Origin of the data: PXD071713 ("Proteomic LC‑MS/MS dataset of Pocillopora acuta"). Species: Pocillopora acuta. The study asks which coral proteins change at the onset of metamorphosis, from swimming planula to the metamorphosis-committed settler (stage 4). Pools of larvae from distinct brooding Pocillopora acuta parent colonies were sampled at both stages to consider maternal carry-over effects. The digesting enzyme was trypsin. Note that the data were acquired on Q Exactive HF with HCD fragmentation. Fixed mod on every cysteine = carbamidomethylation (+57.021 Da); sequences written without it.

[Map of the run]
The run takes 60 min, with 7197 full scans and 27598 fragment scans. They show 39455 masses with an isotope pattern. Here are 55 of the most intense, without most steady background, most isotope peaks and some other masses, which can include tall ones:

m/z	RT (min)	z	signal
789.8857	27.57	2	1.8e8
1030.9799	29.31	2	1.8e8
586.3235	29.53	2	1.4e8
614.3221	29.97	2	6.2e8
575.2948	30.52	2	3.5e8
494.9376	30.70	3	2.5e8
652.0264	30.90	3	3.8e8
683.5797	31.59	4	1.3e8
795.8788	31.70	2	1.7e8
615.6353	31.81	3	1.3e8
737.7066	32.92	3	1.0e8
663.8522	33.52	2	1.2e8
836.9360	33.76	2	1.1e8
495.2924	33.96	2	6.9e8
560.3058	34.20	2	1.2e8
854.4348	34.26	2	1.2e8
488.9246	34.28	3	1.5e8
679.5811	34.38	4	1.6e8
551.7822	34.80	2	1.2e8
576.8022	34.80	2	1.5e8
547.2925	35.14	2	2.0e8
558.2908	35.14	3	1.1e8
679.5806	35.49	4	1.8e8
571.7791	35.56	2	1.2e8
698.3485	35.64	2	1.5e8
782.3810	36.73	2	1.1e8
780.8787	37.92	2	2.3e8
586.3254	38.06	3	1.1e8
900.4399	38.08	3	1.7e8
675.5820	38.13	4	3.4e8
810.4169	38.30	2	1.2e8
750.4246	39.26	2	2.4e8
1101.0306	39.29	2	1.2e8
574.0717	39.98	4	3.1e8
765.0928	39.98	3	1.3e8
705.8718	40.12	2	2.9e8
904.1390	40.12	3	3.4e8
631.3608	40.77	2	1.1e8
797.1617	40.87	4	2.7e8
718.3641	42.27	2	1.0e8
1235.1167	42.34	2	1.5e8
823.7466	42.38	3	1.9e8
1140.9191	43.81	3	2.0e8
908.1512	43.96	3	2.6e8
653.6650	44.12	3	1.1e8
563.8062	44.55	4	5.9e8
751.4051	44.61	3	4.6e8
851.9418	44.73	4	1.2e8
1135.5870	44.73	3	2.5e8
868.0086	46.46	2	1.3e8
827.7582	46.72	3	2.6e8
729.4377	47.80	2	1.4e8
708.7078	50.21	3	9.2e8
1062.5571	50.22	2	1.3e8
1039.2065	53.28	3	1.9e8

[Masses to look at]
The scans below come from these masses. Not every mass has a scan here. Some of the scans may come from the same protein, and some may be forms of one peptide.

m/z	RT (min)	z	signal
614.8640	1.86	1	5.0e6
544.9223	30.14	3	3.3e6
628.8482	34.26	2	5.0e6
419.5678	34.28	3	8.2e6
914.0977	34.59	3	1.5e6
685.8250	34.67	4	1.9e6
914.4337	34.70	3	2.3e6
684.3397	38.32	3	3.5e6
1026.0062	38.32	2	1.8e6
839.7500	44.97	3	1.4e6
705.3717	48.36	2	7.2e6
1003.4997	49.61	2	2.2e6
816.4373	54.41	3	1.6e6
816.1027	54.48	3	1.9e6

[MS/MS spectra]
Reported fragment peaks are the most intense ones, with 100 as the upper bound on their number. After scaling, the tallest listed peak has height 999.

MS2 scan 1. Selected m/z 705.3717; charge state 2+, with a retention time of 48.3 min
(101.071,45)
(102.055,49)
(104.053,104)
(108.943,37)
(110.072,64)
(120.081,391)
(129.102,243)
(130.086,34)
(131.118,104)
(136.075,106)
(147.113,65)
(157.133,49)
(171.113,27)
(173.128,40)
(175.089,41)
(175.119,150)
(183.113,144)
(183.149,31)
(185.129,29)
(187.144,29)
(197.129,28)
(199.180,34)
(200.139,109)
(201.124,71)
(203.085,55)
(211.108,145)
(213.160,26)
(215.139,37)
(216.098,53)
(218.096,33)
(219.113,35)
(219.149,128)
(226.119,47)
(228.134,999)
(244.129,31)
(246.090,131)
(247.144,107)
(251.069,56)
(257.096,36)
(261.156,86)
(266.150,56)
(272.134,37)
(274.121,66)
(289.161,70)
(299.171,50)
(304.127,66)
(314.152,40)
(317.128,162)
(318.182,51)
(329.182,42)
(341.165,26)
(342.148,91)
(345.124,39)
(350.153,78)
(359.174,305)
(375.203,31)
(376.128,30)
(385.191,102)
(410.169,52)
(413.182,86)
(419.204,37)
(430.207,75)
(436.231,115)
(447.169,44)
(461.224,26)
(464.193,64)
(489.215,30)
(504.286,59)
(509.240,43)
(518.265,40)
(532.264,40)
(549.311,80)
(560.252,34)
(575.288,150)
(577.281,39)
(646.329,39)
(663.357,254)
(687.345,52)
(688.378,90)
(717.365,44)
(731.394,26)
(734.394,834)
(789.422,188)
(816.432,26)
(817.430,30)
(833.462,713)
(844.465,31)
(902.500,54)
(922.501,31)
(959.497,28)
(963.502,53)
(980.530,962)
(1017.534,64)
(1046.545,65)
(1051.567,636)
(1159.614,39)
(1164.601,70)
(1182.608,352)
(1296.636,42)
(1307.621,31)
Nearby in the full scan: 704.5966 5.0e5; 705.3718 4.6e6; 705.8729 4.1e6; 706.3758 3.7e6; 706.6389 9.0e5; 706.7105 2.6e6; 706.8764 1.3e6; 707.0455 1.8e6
Top hit: LNMAFVANLFNR, probability 99%
Protein: Plastin-2 (pdam_00000738, A0A3M6TVE8, Pocillopora damicornis)
Peak labels: y1 = 175.119, y2 = 289.161, y3 = 436.231, y4 = 549.311, y5 = 663.357, y6 = 734.394, y7 = 833.462, y8 = 980.530, y9 = 1051.567, y10 = 1182.608, b2 = 228.134, b3 = 359.174, b4 = 430.207, b5 = 577.281, y2-NH3 = 272.134, y3-NH3 = 419.204, y5-NH3 = 646.329, y6-NH3 = 717.365, y7-NH3 = 816.432, y8-NH3 = 963.502, b2-NH3 = 211.108, b3-H2O = 341.165, b3-NH3 = 342.148, b4-NH3 = 413.182, b5-NH3 = 560.252, a2 = 200.139, internal VA = 171.113, internal MA-CO = 175.089, internal MA = 203.085, internal NM-CO = 218.096, internal AF = 219.113, internal FV-CO = 219.149, internal NM = 246.090, internal FV = 247.144, internal ANL = 299.171, internal NMA = 317.128, internal AFV = 318.182, internal MAF = 350.153, internal NLF = 375.203, internal NMAF = 464.193, imm(M) = 104.053, imm(F) = 120.081

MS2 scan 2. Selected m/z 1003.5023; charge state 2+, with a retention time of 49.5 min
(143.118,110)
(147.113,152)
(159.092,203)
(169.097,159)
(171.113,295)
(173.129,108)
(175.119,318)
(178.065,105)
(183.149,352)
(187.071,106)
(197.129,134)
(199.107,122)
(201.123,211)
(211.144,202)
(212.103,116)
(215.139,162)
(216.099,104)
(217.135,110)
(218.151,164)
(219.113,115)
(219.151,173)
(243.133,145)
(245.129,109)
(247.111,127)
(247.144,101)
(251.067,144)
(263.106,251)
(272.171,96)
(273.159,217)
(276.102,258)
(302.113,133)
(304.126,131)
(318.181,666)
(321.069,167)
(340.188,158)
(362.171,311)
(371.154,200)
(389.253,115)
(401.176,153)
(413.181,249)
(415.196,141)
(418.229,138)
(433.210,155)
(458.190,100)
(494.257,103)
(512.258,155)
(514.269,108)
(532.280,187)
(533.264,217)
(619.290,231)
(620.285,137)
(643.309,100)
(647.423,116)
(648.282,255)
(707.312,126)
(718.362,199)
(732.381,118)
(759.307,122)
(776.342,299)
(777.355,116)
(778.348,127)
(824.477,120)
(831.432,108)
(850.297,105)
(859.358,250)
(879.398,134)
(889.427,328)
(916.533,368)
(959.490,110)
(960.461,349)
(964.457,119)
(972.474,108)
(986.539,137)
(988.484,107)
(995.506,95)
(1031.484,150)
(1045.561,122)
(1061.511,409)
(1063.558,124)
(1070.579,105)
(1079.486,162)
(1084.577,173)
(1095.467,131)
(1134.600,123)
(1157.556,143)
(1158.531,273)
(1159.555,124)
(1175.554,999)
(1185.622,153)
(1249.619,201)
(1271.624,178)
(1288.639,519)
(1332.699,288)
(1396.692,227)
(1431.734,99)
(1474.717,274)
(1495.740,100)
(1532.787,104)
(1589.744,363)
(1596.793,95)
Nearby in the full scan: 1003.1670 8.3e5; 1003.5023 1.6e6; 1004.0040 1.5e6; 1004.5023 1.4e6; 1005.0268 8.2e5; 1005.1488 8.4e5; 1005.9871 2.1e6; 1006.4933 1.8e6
Top hit: VAFVDWINTALQDDAEAK, probability 90%
Protein: a variant or close relative of Plastin-2 (pdam_00000738, A0A3M6TVE8, Pocillopora damicornis)
Peak labels: y1 = 147.113, y2 = 218.151, y4 = 418.229, y6 = 648.282, y7 = 776.342, y8 = 889.427, y9 = 960.461, y10 = 1061.511, y11 = 1175.554, y12 = 1288.639, y13 = 1474.717, y14 = 1589.744, b2 = 171.113, b3 = 318.181, b5 = 532.280, b6 = 718.362, y2-NH3 = 201.123, y11-NH3 = 1158.531, b5-H2O = 514.269, a2 = 143.118, internal FVD = 362.171, internal DWI = 415.196, internal AFVD = 433.210, imm(W) = 159.092

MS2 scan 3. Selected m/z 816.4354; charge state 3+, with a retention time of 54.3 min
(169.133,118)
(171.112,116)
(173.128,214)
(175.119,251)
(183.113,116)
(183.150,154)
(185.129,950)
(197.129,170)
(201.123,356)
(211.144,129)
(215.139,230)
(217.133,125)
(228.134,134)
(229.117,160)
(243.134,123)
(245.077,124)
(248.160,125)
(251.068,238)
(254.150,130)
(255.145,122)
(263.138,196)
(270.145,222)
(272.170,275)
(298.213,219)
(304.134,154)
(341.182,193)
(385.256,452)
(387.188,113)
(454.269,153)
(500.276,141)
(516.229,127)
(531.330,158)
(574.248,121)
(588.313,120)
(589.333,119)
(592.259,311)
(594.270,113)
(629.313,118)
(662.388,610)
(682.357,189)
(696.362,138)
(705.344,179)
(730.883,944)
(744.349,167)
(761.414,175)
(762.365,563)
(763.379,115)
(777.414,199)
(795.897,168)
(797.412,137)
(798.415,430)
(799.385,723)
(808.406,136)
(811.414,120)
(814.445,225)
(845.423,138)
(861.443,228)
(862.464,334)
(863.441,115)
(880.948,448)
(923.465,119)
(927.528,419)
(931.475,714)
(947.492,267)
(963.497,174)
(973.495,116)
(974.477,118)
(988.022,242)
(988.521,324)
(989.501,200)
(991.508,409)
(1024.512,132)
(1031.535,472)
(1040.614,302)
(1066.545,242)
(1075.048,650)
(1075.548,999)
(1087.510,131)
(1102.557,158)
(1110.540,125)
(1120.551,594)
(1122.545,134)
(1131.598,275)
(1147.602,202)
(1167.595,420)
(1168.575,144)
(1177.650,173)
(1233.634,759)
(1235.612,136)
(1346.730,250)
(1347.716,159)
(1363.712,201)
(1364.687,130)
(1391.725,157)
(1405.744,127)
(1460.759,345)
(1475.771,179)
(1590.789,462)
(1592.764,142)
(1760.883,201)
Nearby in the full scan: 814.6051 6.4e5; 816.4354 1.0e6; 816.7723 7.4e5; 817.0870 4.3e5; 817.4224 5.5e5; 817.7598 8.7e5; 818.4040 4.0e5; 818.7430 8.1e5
Top hit: LALSSLTGIDEILEETTERLDK via the M+1 peak, probability 99%
Protein: Laminin subunit beta-1 (PMEA_00027783, A0AAU9XSY2, Pocillopora meandrina)
Peak labels: y4 = 531.330, y6 = 761.414, y7 = 862.464, y8 = 991.508, y9 = 1120.551, y10 = 1233.634, y11 = 1346.730, y12 = 1475.771, y13 = 1590.789, y13++ = 795.897, y15 = 1760.883, y15++ = 880.948, y16++ = 931.475, y17++ = 988.022, y18++ = 1031.535, y19++ = 1075.048, y20++ = 1131.598, b2 = 185.129, b3 = 298.213, y8-H2O = 973.495, y8-NH3 = 974.477, y19-NH3++ = 1066.545, b5-H2O = 454.269, internal TGID = 387.188, y17++ iso1 = 988.521, y19++ iso1 = 1075.548

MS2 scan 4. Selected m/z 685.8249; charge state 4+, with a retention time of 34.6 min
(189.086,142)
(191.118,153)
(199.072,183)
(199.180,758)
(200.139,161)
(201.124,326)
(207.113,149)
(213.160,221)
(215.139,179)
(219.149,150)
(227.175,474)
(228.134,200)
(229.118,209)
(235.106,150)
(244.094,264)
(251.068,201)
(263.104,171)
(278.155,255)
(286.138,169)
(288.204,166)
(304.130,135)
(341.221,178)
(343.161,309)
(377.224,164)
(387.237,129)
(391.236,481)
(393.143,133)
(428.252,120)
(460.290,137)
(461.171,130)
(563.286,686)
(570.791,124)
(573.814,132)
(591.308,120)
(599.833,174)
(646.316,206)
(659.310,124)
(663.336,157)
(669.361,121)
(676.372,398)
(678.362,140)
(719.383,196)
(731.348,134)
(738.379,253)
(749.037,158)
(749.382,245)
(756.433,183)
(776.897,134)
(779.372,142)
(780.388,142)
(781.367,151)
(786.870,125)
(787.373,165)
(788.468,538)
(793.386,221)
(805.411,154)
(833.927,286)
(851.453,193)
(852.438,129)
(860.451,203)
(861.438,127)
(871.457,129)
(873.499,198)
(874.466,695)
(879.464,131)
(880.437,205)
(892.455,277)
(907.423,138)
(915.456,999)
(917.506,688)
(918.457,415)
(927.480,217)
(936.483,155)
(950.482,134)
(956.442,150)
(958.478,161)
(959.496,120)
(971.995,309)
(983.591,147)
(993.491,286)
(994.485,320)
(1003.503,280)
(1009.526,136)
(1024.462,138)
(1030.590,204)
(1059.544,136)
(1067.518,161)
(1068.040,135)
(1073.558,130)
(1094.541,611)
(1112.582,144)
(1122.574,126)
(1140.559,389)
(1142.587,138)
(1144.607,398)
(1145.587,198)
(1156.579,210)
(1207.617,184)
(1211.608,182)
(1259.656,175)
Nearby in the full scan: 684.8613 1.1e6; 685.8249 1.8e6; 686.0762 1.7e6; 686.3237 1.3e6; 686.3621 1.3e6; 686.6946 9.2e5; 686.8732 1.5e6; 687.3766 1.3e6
Top hit: ESFDQFDLDKNGHITTSEIGEVMK, probability 90%
Protein: Plastin-2 (pdam_00000738, A0A3M6TVE8, Pocillopora damicornis)
Peak labels: y2 = 278.155, y3 = 377.224, y5 = 563.286, y6 = 676.372, y7 = 805.411, y8 = 892.455, y9 = 993.491, y10 = 1094.541, y11 = 1207.617, y17++ = 936.483, y19++ = 1067.518, y14-H2O++ = 749.382, y17-H2O++ = 927.480, b2-H2O = 199.072, b4-H2O = 461.171, b18-NH3++ = 1024.462, a2 = 189.086

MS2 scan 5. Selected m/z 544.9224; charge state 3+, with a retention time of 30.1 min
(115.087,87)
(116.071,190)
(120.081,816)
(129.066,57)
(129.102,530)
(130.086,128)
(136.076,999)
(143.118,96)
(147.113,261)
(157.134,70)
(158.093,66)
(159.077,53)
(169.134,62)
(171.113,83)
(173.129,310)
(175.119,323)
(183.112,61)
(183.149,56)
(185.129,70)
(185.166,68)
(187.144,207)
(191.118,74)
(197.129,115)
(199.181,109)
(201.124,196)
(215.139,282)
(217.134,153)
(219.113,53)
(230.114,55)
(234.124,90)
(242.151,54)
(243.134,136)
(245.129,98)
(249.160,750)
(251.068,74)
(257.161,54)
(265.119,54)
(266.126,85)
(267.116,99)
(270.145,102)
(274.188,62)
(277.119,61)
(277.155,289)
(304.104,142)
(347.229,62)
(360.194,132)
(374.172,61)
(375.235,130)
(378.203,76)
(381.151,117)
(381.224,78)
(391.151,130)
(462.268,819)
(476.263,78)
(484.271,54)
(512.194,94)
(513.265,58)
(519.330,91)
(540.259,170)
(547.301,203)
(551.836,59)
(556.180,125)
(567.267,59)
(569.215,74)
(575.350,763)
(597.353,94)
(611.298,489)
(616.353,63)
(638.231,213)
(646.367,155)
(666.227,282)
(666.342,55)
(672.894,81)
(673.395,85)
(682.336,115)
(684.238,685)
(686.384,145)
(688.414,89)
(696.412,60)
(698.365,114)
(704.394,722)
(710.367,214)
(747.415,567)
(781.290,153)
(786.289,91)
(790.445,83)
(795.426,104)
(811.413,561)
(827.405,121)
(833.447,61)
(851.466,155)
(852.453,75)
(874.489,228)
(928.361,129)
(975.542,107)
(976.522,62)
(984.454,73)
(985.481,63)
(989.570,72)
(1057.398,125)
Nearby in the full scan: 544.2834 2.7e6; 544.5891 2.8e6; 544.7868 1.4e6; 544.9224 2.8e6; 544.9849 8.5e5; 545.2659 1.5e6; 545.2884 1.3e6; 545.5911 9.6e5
Top hit: AGHDMGDPFEISTVR via the M+1 peak, probability 99%
Protein: Cytosol aminopeptidase domain-containing protein (pdam_00006782, A0A3M6UVX2, Pocillopora damicornis)
Peak labels: y1 = 175.119, y2 = 274.188, y3 = 375.235, y4 = 462.268, y5 = 575.350, y6 = 704.394, y7 = 851.466, b2 = 129.066, b3 = 266.126, b4 = 381.151, b5 = 512.194, b6 = 569.215, b7 = 684.238, b8 = 781.290, b8++ = 391.151, b9 = 928.361, b10 = 1057.398, y1-NH3 = 158.093, y2-NH3 = 257.161, y6-H2O = 686.384, y7-H2O = 833.447, b7-H2O = 666.227, internal PFE = 374.172, imm(F) = 120.081

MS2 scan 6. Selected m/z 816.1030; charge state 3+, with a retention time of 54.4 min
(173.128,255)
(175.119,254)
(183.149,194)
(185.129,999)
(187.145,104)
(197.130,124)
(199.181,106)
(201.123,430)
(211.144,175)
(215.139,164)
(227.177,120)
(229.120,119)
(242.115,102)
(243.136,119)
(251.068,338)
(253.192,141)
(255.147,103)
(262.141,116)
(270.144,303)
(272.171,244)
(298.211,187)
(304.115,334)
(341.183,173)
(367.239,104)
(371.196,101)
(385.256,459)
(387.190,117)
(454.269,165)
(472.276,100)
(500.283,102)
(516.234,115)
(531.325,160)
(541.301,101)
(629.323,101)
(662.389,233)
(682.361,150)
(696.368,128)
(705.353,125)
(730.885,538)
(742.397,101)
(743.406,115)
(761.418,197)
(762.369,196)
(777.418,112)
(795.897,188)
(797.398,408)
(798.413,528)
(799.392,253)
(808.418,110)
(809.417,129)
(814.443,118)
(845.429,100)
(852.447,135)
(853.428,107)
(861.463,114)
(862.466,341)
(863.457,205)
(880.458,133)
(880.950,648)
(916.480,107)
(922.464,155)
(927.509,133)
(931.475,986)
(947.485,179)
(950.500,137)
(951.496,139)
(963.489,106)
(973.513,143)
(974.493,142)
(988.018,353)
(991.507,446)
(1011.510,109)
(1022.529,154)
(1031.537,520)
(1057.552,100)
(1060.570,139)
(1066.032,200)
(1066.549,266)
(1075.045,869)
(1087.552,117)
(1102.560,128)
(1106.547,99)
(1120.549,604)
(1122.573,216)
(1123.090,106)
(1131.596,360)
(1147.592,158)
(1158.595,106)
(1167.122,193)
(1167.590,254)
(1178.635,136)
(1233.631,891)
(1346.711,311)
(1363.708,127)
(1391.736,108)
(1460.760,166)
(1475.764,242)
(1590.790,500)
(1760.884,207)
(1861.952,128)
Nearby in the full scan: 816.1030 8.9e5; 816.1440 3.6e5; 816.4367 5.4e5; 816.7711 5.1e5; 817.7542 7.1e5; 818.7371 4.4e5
Top hit: LALSSLTGIDEILEETTERLDK, probability 99%
Protein: Laminin subunit beta-1 (PMEA_00027783, A0AAU9XSY2, Pocillopora meandrina)
Peak labels: y2 = 262.141, y4 = 531.325, y6 = 761.418, y7 = 862.466, y8 = 991.507, y9 = 1120.549, y10 = 1233.631, y11 = 1346.711, y12 = 1475.764, y13 = 1590.790, y13++ = 795.897, y14++ = 852.447, y15 = 1760.884, y15++ = 880.950, y16 = 1861.952, y16++ = 931.475, y17++ = 988.018, y18++ = 1031.537, y19++ = 1075.045, y20++ = 1131.596, y21++ = 1167.122, b2 = 185.129, b3 = 298.211, b5 = 472.276, y6-H2O = 743.406, y7-NH3 = 845.429, y8-NH3 = 974.493, y16-H2O++ = 922.464, y18-H2O++ = 1022.529, y19-H2O++ = 1066.032, y19-NH3++ = 1066.549, y20-H2O++ = 1122.573, y20-NH3++ = 1123.090, y21-NH3++ = 1158.595, b4-H2O = 367.239, b5-H2O = 454.269, internal LS-CO = 173.128, internal LT-CO = 187.145, internal LT-H2O = 197.130, internal IL-CO = 199.181, internal LS = 201.123, internal LT = 215.139, internal IL = 227.177, internal ID = 229.120, internal EI = 243.136, internal TGID = 387.190, internal TERL = 500.283

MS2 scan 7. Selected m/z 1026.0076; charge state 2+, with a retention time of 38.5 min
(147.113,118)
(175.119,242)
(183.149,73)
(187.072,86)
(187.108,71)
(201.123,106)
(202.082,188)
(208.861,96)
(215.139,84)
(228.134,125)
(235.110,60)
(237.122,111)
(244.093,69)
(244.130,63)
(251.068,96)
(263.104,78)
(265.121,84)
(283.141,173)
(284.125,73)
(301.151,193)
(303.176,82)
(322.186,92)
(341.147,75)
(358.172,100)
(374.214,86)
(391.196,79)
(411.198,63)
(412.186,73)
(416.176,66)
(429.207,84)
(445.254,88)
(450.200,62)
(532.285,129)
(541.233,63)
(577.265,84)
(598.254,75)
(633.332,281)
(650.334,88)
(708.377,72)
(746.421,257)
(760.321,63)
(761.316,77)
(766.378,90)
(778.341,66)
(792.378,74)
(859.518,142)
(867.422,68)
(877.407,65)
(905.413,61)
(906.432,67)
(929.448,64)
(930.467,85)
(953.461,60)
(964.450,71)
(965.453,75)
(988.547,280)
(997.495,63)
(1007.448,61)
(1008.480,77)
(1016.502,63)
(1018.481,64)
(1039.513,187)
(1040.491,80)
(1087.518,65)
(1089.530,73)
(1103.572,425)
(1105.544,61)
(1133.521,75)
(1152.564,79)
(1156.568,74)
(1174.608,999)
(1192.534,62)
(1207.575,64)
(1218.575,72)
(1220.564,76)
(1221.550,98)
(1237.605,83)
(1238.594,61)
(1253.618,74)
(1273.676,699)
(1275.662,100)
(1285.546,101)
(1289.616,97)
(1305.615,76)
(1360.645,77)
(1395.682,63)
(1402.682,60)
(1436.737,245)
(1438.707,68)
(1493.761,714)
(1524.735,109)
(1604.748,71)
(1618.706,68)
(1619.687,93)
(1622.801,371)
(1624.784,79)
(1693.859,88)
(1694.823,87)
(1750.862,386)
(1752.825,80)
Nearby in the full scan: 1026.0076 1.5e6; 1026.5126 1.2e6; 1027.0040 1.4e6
Top hit: NSVGAEGYVADEIITSAAGAR, probability 99%
Protein: Cytosol aminopeptidase domain-containing protein (pdam_00006782, A0A3M6UVX2, Pocillopora damicornis)
Peak labels: y1 = 175.119, y3 = 303.176, y4 = 374.214, y5 = 445.254, y6 = 532.285, y7 = 633.332, y8 = 746.421, y10 = 988.547, y11 = 1103.572, y12 = 1174.608, y13 = 1273.676, y14 = 1436.737, y15 = 1493.761, y16 = 1622.801, y17 = 1693.859, y18 = 1750.862, b2 = 202.082, b3 = 301.151, b4 = 358.172, b5 = 429.207, b8 = 778.341, b9 = 877.407, y18-NH3++ = 867.422, b3-H2O = 283.141, b3-NH3 = 284.125, b4-NH3 = 341.147, b5-H2O = 411.198, b5-NH3 = 412.186, b6-NH3 = 541.233, b7-NH3 = 598.254, b8-H2O = 760.321, b8-NH3 = 761.316, internal EG = 187.072, internal SV = 187.108, internal IT = 215.139, internal VGA = 228.134, internal SVG = 244.130, internal GYVA = 391.196

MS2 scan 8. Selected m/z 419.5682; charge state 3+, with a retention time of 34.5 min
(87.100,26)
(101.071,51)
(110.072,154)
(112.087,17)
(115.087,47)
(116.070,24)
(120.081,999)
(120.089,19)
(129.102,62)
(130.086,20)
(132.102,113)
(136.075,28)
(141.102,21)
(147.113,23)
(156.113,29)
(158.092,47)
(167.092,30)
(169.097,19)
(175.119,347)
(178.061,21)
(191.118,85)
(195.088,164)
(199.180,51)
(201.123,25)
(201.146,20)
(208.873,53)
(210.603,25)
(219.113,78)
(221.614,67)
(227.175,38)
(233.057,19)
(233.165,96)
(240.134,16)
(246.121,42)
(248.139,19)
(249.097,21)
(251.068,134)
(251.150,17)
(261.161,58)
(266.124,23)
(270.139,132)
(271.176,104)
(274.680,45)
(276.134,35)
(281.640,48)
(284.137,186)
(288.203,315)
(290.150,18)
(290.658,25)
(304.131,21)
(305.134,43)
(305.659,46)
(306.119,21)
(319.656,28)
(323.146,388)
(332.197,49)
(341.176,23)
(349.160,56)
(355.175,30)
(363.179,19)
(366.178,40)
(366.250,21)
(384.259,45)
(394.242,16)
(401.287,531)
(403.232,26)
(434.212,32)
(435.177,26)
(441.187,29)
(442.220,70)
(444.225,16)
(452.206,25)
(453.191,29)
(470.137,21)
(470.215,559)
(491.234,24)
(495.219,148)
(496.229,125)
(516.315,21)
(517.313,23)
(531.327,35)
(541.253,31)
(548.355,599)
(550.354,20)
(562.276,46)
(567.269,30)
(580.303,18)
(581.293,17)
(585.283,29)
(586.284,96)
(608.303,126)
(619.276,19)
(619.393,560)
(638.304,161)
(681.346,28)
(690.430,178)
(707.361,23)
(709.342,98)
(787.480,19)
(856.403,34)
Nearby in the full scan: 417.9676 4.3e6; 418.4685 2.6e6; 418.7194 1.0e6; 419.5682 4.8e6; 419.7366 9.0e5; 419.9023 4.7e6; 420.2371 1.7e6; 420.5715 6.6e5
Top hit: GHQFPAAFLIR, probability 99%
Protein: Cytosol aminopeptidase domain-containing protein (pdam_00006782, A0A3M6UVX2, Pocillopora damicornis)
Peak labels: y1 = 175.119, y2 = 288.203, y3 = 401.287, y3++ = 201.146, y4 = 548.355, y4++ = 274.680, y5 = 619.393, y6 = 690.430, y7 = 787.480, y7++ = 394.242, b2 = 195.088, b3 = 323.146, b4 = 470.215, b5 = 567.269, b5++ = 284.137, b6 = 638.304, b6++ = 319.656, b7 = 709.342, b7++ = 355.175, b8 = 856.403, y1-NH3 = 158.092, y2-NH3 = 271.176, y3-NH3 = 384.259, y4-NH3 = 531.327, b3-H2O = 305.134, b3-NH3 = 306.119, b4-H2O = 452.206, b4-NH3 = 453.191, a2 = 167.092, a4 = 442.220, a7 = 681.346, internal PA-CO = 141.102, internal PA = 169.097, internal AF-CO = 191.118, internal LI-CO = 199.180, internal AF = 219.113, internal LI = 227.175, internal FL-CO = 233.165, internal PAA = 240.134, internal QF-CO = 248.139, internal FL = 261.161, internal HQ = 266.124, internal QF = 276.134, internal AAF = 290.150, internal AFL = 332.197, internal AAFL = 403.232, internal QFPA = 444.225, imm(Q) = 101.071, imm(H) = 110.072, imm(R-NH3) = 112.087, imm(F) = 120.081

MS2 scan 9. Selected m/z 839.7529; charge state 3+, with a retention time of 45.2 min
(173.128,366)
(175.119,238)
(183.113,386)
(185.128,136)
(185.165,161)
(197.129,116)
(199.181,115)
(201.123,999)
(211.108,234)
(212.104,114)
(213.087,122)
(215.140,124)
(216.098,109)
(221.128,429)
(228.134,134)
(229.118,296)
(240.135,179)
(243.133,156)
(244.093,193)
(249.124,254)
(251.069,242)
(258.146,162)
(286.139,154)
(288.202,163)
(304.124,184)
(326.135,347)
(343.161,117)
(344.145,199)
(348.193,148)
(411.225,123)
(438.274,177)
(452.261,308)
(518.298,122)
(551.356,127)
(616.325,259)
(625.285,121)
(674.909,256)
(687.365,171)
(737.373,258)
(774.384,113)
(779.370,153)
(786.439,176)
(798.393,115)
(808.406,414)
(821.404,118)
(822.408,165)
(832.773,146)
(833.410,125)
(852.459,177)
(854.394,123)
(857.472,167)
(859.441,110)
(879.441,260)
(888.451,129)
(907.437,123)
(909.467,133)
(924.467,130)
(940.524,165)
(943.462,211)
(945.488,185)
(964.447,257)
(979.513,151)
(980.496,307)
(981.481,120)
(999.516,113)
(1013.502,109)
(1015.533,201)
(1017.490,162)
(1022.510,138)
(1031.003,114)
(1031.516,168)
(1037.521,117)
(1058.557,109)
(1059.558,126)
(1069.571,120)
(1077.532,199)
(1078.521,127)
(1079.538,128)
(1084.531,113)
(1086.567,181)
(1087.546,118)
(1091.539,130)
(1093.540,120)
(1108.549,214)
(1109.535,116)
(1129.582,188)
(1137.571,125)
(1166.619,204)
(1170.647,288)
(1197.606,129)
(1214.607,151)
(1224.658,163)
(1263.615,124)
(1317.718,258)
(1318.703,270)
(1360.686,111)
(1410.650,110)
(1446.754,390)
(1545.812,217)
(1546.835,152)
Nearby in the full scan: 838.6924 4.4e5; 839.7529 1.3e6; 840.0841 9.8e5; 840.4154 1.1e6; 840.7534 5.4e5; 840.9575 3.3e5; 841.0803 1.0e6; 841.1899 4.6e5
Top hit: EVDINENGTVEFTEFLEIYKK, probability 99%
Protein: Plastin-2 (pdam_00000738, A0A3M6TVE8, Pocillopora damicornis)
Peak labels: y3 = 438.274, y4 = 551.356, y9 = 1170.647, y10 = 1317.718, y11 = 1446.754, y12 = 1545.812, y14++ = 852.459, y15++ = 909.467, y17++ = 1031.003, y18++ = 1087.546, b2 = 229.118, b3 = 344.145, y17-NH3++ = 1022.510, b2-H2O = 211.108, b3-H2O = 326.135, a2 = 201.123, internal GTV-H2O = 240.135, internal GTV = 258.146, internal DIN = 343.161

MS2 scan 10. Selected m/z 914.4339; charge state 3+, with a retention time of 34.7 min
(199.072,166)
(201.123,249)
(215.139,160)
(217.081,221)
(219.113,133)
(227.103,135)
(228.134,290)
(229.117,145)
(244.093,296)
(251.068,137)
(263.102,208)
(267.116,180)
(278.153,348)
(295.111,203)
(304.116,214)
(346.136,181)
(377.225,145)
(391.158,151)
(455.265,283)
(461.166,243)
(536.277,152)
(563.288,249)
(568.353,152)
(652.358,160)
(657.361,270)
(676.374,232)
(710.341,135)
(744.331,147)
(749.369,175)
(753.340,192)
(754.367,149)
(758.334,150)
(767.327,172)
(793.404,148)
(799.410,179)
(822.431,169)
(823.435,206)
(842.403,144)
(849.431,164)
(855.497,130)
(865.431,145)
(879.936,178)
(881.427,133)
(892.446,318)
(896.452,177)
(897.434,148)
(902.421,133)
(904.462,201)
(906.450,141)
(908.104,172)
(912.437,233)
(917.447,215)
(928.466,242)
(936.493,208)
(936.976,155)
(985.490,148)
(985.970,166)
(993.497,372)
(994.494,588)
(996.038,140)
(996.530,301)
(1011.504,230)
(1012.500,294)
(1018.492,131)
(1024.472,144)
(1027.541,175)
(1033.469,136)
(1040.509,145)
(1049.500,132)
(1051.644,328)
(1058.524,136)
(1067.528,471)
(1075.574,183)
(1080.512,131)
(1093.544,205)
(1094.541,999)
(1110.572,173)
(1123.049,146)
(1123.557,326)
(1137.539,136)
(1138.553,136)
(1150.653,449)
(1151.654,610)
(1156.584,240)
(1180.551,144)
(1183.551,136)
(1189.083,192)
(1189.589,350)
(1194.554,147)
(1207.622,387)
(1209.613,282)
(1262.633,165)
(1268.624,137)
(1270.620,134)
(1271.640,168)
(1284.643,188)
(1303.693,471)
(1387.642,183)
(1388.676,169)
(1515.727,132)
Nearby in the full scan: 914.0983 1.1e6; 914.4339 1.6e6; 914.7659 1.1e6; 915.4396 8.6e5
Top hit: ESFDQFDLDKNGHITTSEIGEVMK via the M+1 peak, probability 99%
Protein: Plastin-2 (pdam_00000738, A0A3M6TVE8, Pocillopora damicornis)
Peak labels: y2 = 278.153, y3 = 377.225, y5 = 563.288, y6 = 676.374, y8 = 892.446, y9 = 993.497, y10 = 1094.541, y11 = 1207.622, y14 = 1515.727, y15++ = 822.431, y16++ = 879.936, y17++ = 936.493, y19++ = 1067.528, y21++ = 1189.083, b2 = 217.081, b13++ = 767.327, y14-H2O++ = 749.369, y18-NH3++ = 985.490, y19-H2O++ = 1058.524, y20-NH3++ = 1123.049, y21-NH3++ = 1180.551, b2-H2O = 199.072, b3-H2O = 346.136, b4-H2O = 461.166, b13-H2O++ = 758.334, b19-H2O++ = 1080.512, precursor-H2O+++ = 908.104, y9 iso1 = 994.494, y20-NH3++ iso1 = 1123.557, y21++ iso1 = 1189.589

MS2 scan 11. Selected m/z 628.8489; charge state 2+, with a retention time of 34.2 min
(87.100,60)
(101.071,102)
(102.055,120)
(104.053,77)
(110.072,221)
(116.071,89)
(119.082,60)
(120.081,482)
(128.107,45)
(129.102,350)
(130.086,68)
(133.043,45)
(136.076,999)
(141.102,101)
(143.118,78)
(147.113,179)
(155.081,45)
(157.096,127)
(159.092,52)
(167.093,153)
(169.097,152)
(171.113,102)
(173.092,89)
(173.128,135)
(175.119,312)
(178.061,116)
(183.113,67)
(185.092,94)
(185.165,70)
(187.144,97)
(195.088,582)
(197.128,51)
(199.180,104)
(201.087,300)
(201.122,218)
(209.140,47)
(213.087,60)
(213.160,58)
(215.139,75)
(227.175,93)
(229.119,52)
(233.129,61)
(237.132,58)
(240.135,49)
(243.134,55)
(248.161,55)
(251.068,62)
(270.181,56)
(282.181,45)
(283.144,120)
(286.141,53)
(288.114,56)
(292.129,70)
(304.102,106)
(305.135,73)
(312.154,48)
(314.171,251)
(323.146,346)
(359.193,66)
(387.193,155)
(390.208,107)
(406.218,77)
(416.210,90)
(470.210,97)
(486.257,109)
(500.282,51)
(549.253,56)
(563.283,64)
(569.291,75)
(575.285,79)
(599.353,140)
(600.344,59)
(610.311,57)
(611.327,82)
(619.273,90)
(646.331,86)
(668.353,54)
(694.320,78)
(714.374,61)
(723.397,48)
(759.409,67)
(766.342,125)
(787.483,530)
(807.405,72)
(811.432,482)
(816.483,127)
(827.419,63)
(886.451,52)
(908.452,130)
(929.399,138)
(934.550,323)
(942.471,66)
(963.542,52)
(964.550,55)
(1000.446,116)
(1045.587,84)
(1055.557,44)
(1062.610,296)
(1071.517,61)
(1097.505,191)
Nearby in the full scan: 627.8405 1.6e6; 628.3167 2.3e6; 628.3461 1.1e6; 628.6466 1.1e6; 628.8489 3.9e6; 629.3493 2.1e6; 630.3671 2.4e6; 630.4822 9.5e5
Same neutral mass as scan 8, in a different charge state and at about the same time. Recurring here: that scan's b2, b3, b4, y1 and y7.
Top hit: GHQFPAAFLIR, probability 99%
Protein: Cytosol aminopeptidase domain-containing protein (pdam_00006782, A0A3M6UVX2, Pocillopora damicornis)
Peak labels: y1 = 175.119, y7 = 787.483, y8 = 934.550, y9 = 1062.610, b2 = 195.088, b3 = 323.146, b4 = 470.210, y9-NH3 = 1045.587, b3-H2O = 305.135, b5-H2O = 549.253, a2 = 167.093, internal PAA = 240.135, imm(Q) = 101.071, imm(H) = 110.072, imm(F) = 120.081

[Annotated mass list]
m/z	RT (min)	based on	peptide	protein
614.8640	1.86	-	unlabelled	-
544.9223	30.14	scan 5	AGHDMGDPFEISTVR via the M+1 peak	Cytosol aminopeptidase domain-containing protein (A0A3M6UVX2)
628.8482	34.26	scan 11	GHQFPAAFLIR	Cytosol aminopeptidase domain-containing protein (A0A3M6UVX2)
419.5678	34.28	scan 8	GHQFPAAFLIR	Cytosol aminopeptidase domain-containing protein (A0A3M6UVX2)
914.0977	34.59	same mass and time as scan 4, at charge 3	ESFDQFDLDKNGHITTSEIGEVMK	Plastin-2 (A0A3M6TVE8)
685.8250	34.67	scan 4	ESFDQFDLDKNGHITTSEIGEVMK	Plastin-2 (A0A3M6TVE8)
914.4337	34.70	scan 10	ESFDQFDLDKNGHITTSEIGEVMK via the M+1 peak	Plastin-2 (A0A3M6TVE8)
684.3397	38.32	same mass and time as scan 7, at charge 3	NSVGAEGYVADEIITSAAGAR	Cytosol aminopeptidase domain-containing protein (A0A3M6UVX2)
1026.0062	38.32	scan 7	NSVGAEGYVADEIITSAAGAR	Cytosol aminopeptidase domain-containing protein (A0A3M6UVX2)
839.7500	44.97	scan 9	EVDINENGTVEFTEFLEIYKK	Plastin-2 (A0A3M6TVE8)
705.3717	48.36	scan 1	LNMAFVANLFNR	Plastin-2 (A0A3M6TVE8)
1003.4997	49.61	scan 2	VAFVDWINTALQDDAEAK	a variant or close relative of Plastin-2 (A0A3M6TVE8)
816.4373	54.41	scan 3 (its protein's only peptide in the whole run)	LALSSLTGIDEILEETTERLDK via the M+1 peak	Laminin subunit beta-1 (A0AAU9XSY2) (rests on one peptide)
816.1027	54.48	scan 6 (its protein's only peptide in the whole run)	LALSSLTGIDEILEETTERLDK	Laminin subunit beta-1 (A0AAU9XSY2) (rests on one peptide)

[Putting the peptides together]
- Scans 1, 2, 4, 9 and 10: 4 peptides of Plastin-2 (pdam_00000738, A0A3M6TVE8, Pocillopora damicornis) or of its close relatives.
- Scans 5, 7, 8 and 11: 3 peptides of Cytosol aminopeptidase domain-containing protein (pdam_00006782, A0A3M6UVX2, Pocillopora damicornis). These scans cover residues 161-181, 254-268 and 298-308 of its 351 residues.